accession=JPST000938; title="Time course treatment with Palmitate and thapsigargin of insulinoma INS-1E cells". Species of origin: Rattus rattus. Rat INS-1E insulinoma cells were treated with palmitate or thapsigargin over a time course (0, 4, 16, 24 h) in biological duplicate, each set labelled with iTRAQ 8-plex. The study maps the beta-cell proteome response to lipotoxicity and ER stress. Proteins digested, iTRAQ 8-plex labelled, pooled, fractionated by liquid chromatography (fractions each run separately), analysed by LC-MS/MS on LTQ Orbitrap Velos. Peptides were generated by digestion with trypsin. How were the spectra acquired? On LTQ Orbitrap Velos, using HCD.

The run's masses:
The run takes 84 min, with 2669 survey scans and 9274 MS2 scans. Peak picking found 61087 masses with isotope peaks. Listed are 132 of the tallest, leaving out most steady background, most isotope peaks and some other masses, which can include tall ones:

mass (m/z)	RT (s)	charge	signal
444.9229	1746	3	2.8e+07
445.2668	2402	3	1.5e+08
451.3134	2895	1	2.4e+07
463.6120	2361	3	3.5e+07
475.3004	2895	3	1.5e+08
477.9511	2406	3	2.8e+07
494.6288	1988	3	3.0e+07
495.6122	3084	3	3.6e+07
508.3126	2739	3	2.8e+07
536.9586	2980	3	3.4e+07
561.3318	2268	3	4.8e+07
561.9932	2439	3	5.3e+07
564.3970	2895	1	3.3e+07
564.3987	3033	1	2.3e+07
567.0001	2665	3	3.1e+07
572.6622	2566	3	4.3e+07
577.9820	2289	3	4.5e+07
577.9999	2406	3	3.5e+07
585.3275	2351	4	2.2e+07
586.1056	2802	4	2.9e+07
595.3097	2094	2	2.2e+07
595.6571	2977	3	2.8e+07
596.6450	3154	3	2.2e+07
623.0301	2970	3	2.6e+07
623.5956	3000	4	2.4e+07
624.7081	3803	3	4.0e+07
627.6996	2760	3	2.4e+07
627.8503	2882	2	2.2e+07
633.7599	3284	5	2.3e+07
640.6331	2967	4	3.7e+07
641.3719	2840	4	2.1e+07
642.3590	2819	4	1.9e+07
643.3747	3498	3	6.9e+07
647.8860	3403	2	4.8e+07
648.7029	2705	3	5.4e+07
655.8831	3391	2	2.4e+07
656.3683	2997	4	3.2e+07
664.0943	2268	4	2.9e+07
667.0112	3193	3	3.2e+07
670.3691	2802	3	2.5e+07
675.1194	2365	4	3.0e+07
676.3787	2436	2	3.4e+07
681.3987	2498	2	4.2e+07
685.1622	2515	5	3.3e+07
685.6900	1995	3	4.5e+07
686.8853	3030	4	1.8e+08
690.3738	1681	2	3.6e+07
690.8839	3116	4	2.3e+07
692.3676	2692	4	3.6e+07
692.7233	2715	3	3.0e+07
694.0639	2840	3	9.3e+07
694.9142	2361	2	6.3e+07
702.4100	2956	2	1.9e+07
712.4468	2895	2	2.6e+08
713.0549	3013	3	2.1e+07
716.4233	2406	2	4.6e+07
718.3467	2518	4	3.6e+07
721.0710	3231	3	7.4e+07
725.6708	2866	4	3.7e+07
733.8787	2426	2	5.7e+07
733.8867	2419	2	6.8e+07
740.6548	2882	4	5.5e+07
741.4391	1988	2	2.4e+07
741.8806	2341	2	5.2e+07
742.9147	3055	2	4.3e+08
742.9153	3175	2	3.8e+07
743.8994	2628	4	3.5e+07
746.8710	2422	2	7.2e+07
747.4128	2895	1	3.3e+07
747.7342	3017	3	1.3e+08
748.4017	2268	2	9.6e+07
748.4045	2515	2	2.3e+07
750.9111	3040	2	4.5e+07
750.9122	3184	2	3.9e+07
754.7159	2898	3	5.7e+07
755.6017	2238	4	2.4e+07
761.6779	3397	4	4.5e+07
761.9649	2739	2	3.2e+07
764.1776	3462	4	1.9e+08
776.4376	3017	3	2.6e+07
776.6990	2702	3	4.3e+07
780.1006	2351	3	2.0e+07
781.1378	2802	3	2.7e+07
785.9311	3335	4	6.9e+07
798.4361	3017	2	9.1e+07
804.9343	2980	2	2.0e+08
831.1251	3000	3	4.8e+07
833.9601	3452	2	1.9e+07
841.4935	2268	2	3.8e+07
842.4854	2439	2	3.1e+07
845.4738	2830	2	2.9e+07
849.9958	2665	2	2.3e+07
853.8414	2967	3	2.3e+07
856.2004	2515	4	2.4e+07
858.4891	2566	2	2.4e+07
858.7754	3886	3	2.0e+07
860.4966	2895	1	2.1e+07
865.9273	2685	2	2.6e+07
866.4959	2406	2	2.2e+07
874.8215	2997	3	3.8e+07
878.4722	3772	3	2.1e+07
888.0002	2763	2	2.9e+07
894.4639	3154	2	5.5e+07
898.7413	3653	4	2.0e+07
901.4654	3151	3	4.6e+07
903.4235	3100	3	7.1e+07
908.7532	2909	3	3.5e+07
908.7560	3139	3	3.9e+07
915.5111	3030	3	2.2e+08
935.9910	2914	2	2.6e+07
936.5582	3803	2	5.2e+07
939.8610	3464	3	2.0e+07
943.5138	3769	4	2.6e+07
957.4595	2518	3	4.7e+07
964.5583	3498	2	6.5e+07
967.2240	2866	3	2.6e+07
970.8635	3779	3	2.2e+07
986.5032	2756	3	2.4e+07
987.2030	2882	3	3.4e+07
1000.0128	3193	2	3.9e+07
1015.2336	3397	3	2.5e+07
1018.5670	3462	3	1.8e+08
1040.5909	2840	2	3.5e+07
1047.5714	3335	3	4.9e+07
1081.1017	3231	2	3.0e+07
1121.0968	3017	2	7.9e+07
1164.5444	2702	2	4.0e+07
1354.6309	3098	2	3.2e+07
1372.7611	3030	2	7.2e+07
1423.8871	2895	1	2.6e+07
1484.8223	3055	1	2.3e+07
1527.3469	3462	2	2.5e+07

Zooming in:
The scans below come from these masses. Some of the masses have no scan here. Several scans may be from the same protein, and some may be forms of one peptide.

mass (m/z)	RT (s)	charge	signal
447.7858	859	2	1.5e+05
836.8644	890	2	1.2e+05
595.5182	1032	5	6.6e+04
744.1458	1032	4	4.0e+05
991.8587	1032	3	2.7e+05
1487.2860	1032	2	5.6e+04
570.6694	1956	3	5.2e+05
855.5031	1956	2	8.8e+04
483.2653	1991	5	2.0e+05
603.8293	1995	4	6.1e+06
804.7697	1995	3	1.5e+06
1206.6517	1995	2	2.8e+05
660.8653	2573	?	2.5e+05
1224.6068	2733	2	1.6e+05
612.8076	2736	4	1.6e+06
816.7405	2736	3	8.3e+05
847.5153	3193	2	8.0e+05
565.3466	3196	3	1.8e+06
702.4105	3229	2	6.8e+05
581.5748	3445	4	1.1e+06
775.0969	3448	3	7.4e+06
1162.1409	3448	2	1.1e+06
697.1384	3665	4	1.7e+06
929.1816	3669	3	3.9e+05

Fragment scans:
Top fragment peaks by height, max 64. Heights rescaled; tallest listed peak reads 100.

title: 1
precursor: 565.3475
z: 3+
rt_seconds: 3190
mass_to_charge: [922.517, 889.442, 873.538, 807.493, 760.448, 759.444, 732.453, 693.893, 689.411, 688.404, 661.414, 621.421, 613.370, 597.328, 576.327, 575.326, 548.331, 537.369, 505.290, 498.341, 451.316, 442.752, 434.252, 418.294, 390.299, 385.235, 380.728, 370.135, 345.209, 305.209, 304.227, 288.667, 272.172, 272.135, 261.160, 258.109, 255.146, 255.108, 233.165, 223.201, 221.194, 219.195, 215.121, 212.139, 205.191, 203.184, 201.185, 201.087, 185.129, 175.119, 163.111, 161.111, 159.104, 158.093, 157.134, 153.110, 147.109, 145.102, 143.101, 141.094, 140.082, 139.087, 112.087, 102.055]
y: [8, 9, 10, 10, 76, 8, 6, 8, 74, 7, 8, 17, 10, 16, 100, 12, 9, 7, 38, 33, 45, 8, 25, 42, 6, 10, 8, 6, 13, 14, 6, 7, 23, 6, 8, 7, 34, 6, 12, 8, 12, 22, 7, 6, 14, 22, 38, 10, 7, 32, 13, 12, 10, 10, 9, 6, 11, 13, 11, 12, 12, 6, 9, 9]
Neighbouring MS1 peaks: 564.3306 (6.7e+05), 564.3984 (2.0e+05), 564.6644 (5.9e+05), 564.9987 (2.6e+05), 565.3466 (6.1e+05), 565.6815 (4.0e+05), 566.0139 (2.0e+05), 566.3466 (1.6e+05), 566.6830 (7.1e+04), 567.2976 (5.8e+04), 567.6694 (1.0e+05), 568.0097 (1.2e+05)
Assignments: imm. E 102.055, internal AEG 258.109, cleaved tag 305.209, b1 434.252, y1 451.316, b2 505.290, a3 548.331, b3 576.327, y3 621.421, a4 661.414, b4 689.411, y4-18 732.453, b5 760.448, b6 873.538
Likeliest peptide: (itraq8)-EAALALAEGLK(itraq8) (confidence 99%)
Probable co-eluting peptide: (itraq8)-LFLEDRDLLPR [z=3] - y1 175.119, y2 272.172, y4 498.341, y5 613.370, b4 807.493, b5 922.517

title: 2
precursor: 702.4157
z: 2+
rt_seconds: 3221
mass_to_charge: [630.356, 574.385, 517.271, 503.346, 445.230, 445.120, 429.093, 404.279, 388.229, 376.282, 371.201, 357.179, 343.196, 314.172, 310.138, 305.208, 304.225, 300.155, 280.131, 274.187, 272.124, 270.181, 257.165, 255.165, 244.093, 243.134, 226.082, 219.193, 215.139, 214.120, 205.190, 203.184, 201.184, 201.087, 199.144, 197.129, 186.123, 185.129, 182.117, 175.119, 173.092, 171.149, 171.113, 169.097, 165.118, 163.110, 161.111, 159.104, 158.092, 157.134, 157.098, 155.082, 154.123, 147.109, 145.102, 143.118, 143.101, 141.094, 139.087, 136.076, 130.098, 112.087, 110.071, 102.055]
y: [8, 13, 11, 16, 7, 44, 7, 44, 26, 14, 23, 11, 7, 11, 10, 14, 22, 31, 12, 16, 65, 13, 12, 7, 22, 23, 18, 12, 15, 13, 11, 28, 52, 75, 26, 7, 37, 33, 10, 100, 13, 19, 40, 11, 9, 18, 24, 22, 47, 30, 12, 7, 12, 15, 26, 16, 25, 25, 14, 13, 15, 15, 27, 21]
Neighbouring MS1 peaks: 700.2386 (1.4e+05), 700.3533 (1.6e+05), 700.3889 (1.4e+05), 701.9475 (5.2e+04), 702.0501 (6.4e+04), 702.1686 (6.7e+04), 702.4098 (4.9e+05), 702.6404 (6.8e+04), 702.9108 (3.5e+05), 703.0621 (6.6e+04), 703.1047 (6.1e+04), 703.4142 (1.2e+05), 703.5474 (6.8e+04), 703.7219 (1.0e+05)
Assignments: imm. E 102.055, imm. R-17 112.087, y1-17 158.092, y1 175.119, internal AEA 272.124, y2 274.187, internal VAE 300.155, cleaved tag 305.208, internal EAL 314.172, internal LEN 357.179, y3-17 371.201, a1 376.282, y3 388.229, b1 404.279, b2 503.346, y4 517.271, b3 574.385, y5 630.356
Likeliest peptide: (itraq8)-VVAEALENVR (confidence 90%)

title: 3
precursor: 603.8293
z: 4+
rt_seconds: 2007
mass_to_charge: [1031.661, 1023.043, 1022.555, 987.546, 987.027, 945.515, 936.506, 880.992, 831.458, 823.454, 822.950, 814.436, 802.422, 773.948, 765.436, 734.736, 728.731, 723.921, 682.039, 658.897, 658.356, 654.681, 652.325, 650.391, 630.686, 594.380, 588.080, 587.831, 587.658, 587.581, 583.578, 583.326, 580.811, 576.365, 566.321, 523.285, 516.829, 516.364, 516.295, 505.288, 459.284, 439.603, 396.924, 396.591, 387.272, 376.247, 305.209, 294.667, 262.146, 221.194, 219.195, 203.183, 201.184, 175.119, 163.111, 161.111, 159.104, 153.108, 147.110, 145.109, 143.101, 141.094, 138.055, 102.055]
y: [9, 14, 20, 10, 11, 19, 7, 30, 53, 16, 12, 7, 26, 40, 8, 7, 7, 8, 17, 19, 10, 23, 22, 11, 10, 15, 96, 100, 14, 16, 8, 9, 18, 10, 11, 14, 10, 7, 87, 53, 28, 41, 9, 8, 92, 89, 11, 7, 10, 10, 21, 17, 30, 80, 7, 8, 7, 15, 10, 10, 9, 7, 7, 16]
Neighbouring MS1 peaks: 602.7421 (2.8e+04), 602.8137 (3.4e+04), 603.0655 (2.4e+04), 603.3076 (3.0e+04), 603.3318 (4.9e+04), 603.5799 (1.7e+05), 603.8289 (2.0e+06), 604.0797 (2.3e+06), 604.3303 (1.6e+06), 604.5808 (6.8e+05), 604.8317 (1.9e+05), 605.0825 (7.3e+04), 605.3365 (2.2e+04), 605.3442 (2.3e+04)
Assignments: imm. E 102.055, y1 175.119, cleaved tag 305.209, b1 376.247, y3 387.272, y7^3+ 396.591, y7^3+ iso1 396.924, y8^3+ 439.603, y5-17^2+ 459.284, y10^3+ 516.295, b2 523.285, y12^3+ 587.658, precursor-64^4+ 587.831, precursor-64^4+ iso1 588.080, y7^2+ 594.380, y13^3+ 630.686, y8-17^2+ 650.391, b3 652.325, y8^2+ 658.897, y10-17^2+ 765.436, y10^2+ 773.948, b5-64 802.422, y11-17^2+ 822.950, y11-17^2+ iso1 823.454, y11^2+ 831.458, y12^2+ 880.992, y13-18^2+ 936.506, y13^2+ 945.515, y6 1031.661
Likeliest peptide: (itraq8)-AM(ox)EVDTEERPK(itraq8)DLVR (confidence 99%)

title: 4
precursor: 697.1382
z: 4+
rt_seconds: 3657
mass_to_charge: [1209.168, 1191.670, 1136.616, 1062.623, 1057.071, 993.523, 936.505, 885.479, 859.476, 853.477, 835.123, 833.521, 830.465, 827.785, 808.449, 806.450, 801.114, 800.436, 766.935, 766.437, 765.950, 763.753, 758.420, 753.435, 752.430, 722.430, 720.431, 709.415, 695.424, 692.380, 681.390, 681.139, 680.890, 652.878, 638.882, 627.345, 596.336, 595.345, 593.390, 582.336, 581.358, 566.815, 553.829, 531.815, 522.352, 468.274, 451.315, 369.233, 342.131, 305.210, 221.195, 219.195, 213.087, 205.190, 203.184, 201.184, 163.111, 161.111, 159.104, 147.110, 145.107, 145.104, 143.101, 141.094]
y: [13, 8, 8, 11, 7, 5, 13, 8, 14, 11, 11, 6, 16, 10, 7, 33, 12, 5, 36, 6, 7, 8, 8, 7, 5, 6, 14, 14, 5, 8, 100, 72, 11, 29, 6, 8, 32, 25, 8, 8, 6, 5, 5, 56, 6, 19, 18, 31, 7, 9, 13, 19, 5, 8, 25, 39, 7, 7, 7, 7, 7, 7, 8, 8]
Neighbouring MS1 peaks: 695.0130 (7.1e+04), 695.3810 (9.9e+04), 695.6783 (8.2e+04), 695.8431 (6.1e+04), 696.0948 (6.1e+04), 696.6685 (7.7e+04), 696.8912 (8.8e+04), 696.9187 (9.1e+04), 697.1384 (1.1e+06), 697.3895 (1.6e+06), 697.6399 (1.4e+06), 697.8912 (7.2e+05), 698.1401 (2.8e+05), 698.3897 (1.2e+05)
Assignments: cleaved tag 305.210, internal PDE 342.131, b3^2+ 369.233, y1 451.315, b1 468.274, y2 522.352, b6^2+ 531.815, y7^2+ 553.829, b2 581.358, y3 593.390, y8-64^2+ 595.345, b7^2+ 596.336, y8^2+ 627.345, b8^2+ 652.878, precursor-64^4+ 681.139, precursor-64^4+ iso1 681.390, b9^2+ 709.415, b3-17 720.431, y4 722.430, b10-17^2+ 758.420, b10^2+ 766.935, b4-17 833.521, b6 1062.623, b7 1191.670
Likeliest peptide: (itraq8)-YLRIPDEIIDM(ox)VREEAAK(itraq8) (confidence 99%)

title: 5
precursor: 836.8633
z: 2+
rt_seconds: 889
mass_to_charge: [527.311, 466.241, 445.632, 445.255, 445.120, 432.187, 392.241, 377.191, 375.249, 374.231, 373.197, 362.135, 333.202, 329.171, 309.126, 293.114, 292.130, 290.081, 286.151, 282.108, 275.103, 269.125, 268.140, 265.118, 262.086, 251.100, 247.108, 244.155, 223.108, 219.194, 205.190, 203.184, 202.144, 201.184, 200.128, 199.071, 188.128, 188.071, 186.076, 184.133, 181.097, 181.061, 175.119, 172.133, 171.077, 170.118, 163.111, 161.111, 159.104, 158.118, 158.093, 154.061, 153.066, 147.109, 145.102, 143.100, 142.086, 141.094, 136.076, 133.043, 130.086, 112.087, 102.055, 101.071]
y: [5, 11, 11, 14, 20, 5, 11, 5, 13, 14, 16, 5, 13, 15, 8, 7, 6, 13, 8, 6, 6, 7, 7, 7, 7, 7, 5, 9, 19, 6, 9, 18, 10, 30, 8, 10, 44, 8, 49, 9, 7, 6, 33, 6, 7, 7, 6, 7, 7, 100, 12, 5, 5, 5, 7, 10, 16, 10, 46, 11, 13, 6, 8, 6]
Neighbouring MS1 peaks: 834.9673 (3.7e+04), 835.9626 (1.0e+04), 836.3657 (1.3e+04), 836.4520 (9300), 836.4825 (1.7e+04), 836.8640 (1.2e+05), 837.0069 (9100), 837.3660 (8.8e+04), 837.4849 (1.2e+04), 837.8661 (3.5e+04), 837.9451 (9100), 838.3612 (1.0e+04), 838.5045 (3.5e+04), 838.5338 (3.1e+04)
Assignments: imm. Q 101.071, imm. E 102.055, imm. R-17 112.087, imm. C(cam) 133.043, imm. Y 136.076, y1-17 158.093, y1 175.119, y2-17 286.151, b1 392.241, y3 466.241, a2 527.311
Likeliest peptide: (itraq8)-SYESM(ox)C(cam)EYQR (confidence 90%)

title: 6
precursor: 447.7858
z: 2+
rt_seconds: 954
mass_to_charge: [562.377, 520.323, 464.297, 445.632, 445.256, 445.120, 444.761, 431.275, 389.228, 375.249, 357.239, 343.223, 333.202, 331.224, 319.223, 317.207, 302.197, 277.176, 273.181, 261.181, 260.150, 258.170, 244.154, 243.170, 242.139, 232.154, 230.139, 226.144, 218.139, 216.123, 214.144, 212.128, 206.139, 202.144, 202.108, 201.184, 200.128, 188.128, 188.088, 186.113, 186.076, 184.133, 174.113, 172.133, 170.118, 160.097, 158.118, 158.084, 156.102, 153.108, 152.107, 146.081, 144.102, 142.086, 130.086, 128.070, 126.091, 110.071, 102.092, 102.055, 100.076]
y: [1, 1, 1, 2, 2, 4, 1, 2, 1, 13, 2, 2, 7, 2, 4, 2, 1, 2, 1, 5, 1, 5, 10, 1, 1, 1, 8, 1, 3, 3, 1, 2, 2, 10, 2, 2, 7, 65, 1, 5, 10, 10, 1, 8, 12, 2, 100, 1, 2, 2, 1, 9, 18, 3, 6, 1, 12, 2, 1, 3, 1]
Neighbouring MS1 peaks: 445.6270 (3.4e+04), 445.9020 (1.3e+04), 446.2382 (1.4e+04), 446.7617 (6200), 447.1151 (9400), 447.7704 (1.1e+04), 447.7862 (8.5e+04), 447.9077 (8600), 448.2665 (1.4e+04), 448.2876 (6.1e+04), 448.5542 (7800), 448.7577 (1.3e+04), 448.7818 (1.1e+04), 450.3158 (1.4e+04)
Assignments: no assignments
Likeliest peptide: unknown

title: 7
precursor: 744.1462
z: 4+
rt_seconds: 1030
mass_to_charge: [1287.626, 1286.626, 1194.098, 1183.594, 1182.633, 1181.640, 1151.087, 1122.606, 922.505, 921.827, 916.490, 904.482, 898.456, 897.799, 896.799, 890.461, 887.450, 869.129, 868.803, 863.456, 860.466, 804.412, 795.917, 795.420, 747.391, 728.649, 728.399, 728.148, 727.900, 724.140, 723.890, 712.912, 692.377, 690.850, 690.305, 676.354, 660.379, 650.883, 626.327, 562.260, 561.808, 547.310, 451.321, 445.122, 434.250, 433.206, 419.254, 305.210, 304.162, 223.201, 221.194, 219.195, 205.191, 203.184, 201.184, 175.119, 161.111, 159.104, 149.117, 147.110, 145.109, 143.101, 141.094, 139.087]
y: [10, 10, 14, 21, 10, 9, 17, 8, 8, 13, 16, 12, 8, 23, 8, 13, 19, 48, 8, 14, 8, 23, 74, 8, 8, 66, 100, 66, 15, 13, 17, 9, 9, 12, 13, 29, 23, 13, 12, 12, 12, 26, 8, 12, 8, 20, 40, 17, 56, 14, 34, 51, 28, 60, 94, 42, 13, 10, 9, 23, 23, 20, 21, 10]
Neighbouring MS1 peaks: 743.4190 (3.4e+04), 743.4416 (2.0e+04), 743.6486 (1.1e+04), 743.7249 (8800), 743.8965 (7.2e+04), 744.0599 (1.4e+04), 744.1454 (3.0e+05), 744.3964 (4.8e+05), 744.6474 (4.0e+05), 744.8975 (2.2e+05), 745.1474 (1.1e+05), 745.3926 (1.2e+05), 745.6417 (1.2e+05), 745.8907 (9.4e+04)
Assignments: y1 175.119, y2 304.162, cleaved tag 305.210, b1 419.254, y3 433.206, b2 547.310, y6^2+ 561.808, y7^2+ 626.327, b3 676.354, y5 690.305, y8^2+ 690.850, b6^2+ 692.377, precursor-64^4+ 728.148, precursor-64^4+ iso1 728.399, precursor-64^4+ iso2 728.649, y9^2+ 747.391, y10^2+ 795.917, b4 804.412, b5-64 887.450, y6 1122.606
Likeliest peptide: (itraq8)-NQEQM(ox)K(itraq8)PLEEK(itraq8)QEEER (confidence 99%)

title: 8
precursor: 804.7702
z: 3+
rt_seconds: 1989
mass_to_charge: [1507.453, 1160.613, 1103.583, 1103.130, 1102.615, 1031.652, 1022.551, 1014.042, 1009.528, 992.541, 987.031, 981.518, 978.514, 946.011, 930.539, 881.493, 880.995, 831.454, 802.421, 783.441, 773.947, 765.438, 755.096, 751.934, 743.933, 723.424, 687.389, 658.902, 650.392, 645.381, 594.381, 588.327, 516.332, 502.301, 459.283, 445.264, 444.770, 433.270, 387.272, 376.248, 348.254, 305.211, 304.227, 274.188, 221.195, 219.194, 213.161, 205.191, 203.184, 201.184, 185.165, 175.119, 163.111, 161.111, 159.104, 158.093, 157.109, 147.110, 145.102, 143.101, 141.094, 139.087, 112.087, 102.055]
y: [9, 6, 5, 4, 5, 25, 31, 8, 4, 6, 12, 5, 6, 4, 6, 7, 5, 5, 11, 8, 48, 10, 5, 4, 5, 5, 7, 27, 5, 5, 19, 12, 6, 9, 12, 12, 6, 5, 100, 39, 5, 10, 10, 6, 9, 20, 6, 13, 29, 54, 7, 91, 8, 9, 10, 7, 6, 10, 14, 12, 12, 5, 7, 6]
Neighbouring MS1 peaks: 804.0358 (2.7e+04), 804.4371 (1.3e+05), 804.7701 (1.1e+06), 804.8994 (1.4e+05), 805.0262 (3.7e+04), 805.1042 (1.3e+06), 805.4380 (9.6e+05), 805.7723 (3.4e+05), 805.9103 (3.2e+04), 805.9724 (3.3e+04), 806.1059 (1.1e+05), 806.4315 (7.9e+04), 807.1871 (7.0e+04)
The same neutral mass as scan 3, in a different charge state and at about the same time. The peaks in common include that scan's y1, y3, y6, y7^2+, y8^2+, y10^2+, y11^2+ and y12^2+.
Assignments: imm. E 102.055, imm. R-17 112.087, y1-18 157.109, y1-17 158.093, y1 175.119, internal LV-28 185.165, internal LV 213.161, y2 274.188, cleaved tag 305.211, a1 348.254, b1 376.248, y3 387.272, b2-64 459.283, y4 502.301, y6^2+ 516.332, b3-64 588.327, y7^2+ 594.381, internal PK(itraq8)D 645.381, y8-17^2+ 650.392, y8^2+ 658.902, b4-64 687.389, y9^2+ 723.424, y10-17^2+ 765.438, y10^2+ 773.947, precursor-64^3+ 783.441, b5-64 802.421, y11^2+ 831.454, y12^2+ 880.995, y12^2+ iso1 881.493, y6 1031.652
Likeliest peptide: (itraq8)-AM(ox)EVDTEERPK(itraq8)DLVR (confidence 99%)

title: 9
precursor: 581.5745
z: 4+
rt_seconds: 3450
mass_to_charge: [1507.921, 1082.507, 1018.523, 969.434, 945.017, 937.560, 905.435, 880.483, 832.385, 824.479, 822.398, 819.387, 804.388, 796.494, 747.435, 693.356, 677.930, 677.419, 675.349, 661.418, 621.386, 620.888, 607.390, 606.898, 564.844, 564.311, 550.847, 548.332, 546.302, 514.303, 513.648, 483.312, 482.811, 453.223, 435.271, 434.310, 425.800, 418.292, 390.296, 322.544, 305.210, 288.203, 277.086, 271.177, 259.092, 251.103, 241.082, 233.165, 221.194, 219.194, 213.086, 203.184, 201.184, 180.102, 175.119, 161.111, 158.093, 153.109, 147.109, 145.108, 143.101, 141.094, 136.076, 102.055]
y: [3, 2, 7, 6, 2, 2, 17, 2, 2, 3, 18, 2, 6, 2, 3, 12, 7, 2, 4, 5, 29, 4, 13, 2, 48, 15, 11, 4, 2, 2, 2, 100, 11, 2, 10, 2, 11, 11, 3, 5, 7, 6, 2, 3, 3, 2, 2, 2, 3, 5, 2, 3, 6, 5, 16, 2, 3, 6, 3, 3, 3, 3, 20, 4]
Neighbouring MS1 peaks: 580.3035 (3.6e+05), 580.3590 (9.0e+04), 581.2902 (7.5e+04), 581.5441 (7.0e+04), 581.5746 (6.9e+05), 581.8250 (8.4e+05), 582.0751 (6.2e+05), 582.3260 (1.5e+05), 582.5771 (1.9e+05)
Assignments: imm. E 102.055, imm. Y 136.076, y1-17 158.093, y1 175.119, internal EE-18 241.082, internal EE 259.092, y2-17 271.177, internal M(ox)E 277.086, y2 288.203, cleaved tag 305.210, a1 390.296, b1 418.292, b2^2+ 425.800, y3 435.271, b3^2+ 483.312, y4-18 546.302, internal K(itraq8)D 548.332, y4 564.311, b4^2+ 564.844, b5^2+ 621.386, y5-18 675.349, b6^2+ 677.930, y5 693.356, y6-18 804.388, y6 822.398, internal K(itraq8)DYL 824.479, b9^2+ 880.483, y7-64 905.435, b10^2+ 945.017, y7 969.434, b11^2+ 1018.523, y8 1082.507
Likeliest peptide: (itraq8)-IK(itraq8)DYLLM(ox)EEEFIR (confidence 99%)

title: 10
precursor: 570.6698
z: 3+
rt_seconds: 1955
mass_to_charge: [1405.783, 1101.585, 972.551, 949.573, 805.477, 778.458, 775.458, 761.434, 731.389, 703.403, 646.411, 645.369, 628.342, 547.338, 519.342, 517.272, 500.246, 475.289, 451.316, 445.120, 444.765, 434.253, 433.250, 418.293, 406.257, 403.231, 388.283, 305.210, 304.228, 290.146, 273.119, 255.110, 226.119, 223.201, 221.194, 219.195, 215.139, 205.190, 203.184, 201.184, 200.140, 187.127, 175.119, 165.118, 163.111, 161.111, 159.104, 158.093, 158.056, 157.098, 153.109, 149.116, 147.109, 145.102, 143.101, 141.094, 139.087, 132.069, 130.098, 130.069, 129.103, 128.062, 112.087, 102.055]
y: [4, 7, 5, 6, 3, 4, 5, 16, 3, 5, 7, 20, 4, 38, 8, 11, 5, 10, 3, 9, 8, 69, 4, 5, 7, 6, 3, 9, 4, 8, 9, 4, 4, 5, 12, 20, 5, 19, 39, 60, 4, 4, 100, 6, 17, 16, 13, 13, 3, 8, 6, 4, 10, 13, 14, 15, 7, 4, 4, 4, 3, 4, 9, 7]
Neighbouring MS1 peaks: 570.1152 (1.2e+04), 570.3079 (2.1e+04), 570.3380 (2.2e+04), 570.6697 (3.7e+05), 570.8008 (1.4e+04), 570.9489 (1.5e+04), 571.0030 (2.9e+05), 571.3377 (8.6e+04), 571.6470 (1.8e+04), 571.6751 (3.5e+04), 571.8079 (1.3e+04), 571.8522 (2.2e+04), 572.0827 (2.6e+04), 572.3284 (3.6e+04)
Assignments: imm. E 102.055, imm. R-17 112.087, y1-17 158.093, y1 175.119, y2-17 273.119, y2 290.146, cleaved tag 305.210, y3 403.231, a1 406.257, b1 434.253, y5^2+ 475.289, y4-17 500.246, y4 517.272, a2 519.342, b2 547.338, b3 646.411, b4 761.434, internal DK(itraq8)NI 775.458, y5 949.573
Likeliest peptide: (itraq8)-ELVDK(itraq8)NIDR (confidence 99%)

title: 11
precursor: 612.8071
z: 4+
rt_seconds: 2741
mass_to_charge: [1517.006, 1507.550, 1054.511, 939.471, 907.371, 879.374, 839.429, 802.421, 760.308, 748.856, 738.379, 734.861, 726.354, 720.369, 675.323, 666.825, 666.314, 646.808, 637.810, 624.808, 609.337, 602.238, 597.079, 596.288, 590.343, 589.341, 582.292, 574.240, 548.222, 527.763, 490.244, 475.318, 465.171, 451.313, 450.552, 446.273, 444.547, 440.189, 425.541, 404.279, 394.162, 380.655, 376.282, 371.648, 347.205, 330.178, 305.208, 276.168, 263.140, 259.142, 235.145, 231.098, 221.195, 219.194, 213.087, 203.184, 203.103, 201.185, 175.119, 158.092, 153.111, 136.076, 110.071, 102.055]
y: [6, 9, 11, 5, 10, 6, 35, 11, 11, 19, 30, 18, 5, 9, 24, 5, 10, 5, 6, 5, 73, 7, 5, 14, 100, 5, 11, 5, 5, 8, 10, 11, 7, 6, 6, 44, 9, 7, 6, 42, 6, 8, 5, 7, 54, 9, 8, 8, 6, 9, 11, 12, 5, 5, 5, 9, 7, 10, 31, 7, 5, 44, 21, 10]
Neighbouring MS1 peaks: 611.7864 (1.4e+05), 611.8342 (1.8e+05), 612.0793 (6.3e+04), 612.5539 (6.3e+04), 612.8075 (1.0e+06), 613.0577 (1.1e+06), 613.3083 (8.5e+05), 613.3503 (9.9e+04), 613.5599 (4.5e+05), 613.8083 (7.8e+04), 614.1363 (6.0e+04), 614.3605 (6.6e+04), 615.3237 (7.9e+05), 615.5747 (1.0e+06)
Assignments: imm. E 102.055, imm. H 110.071, imm. Y 136.076, y1-17 158.092, y1 175.119, internal TE-28 203.103, internal DP 213.087, internal TE 231.098, internal YV-28 235.145, y2-17 259.142, internal YV 263.140, y2 276.168, cleaved tag 305.208, y3-17 330.178, y3 347.205, a1 376.282, internal TEY 394.162, b1 404.279, y4 446.273, b10^3+ 450.552, internal DPDH 465.171, b2 475.318, b7^2+ 527.763, b3 590.343, b8^2+ 596.288, internal PDHDH 602.238, y5 609.337, b9-18^2+ 637.810, b9^2+ 646.808, b10-18^2+ 666.314, b10-18^2+ iso1 666.825, b10^2+ 675.323, y6-18 720.369, y6 738.379, b11^2+ 748.856, b5 802.421, y7 839.429, b7 1054.511
Likeliest peptide: (itraq8)-VADPDHDHTGFLTEYVATR (confidence 99%)

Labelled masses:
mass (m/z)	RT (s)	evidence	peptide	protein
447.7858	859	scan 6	not assigned	-
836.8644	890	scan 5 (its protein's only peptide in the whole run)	(itraq8)-SYESM(ox)C(cam)EYQR	Smoc1 (rests on one peptide)
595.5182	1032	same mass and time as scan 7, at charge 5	(itraq8)-NQEQM(ox)K(itraq8)PLEEK(itraq8)QEEER	Psmc1
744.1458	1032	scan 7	(itraq8)-NQEQM(ox)K(itraq8)PLEEK(itraq8)QEEER	Psmc1
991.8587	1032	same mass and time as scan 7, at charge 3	(itraq8)-NQEQM(ox)K(itraq8)PLEEK(itraq8)QEEER	Psmc1
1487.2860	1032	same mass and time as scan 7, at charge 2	(itraq8)-NQEQM(ox)K(itraq8)PLEEK(itraq8)QEEER	Psmc1
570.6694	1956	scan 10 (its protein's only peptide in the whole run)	(itraq8)-ELVDK(itraq8)NIDR	Yif1b (rests on one peptide)
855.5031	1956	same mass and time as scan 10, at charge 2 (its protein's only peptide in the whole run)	(itraq8)-ELVDK(itraq8)NIDR	Yif1b (rests on one peptide)
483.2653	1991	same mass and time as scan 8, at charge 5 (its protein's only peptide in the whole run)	(itraq8)-AM(ox)EVDTEERPK(itraq8)DLVR	Nop16 (rests on one peptide)
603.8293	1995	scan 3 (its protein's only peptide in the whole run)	(itraq8)-AM(ox)EVDTEERPK(itraq8)DLVR	Nop16 (rests on one peptide)
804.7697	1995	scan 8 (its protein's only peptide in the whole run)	(itraq8)-AM(ox)EVDTEERPK(itraq8)DLVR	Nop16 (rests on one peptide)
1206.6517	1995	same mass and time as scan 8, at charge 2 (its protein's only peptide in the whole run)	(itraq8)-AM(ox)EVDTEERPK(itraq8)DLVR	Nop16 (rests on one peptide)
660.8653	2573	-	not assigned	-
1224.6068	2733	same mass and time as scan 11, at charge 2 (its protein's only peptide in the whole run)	(itraq8)-VADPDHDHTGFLTEYVATR	Mapk1 (rests on one peptide)
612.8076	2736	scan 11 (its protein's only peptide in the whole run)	(itraq8)-VADPDHDHTGFLTEYVATR	Mapk1 (rests on one peptide)
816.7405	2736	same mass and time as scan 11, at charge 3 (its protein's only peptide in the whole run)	(itraq8)-VADPDHDHTGFLTEYVATR	Mapk1 (rests on one peptide)
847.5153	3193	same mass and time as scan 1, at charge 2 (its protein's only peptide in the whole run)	(itraq8)-EAALALAEGLK(itraq8)	Dohh (rests on one peptide)
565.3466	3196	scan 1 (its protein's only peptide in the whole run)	(itraq8)-EAALALAEGLK(itraq8)	Dohh (rests on one peptide)
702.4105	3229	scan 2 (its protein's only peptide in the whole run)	(itraq8)-VVAEALENVR	Fbxo22 (rests on one peptide)
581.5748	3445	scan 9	(itraq8)-IK(itraq8)DYLLM(ox)EEEFIR	Psmc1
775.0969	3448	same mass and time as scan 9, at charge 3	(itraq8)-IK(itraq8)DYLLM(ox)EEEFIR	Psmc1
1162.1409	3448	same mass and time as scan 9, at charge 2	(itraq8)-IK(itraq8)DYLLM(ox)EEEFIR	Psmc1
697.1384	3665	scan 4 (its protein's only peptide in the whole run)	(itraq8)-YLRIPDEIIDM(ox)VREEAAK(itraq8)	Lsm4 (rests on one peptide)
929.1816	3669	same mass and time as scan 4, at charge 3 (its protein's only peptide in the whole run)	(itraq8)-YLRIPDEIIDM(ox)VREEAAK(itraq8)	Lsm4 (rests on one peptide)

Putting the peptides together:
- Scans 7 and 9: 2 peptides of 26S proteasome regulatory subunit 4 (Psmc1, P62193, Rattus norvegicus). These scans cover residues 68-96 of its 440 residues.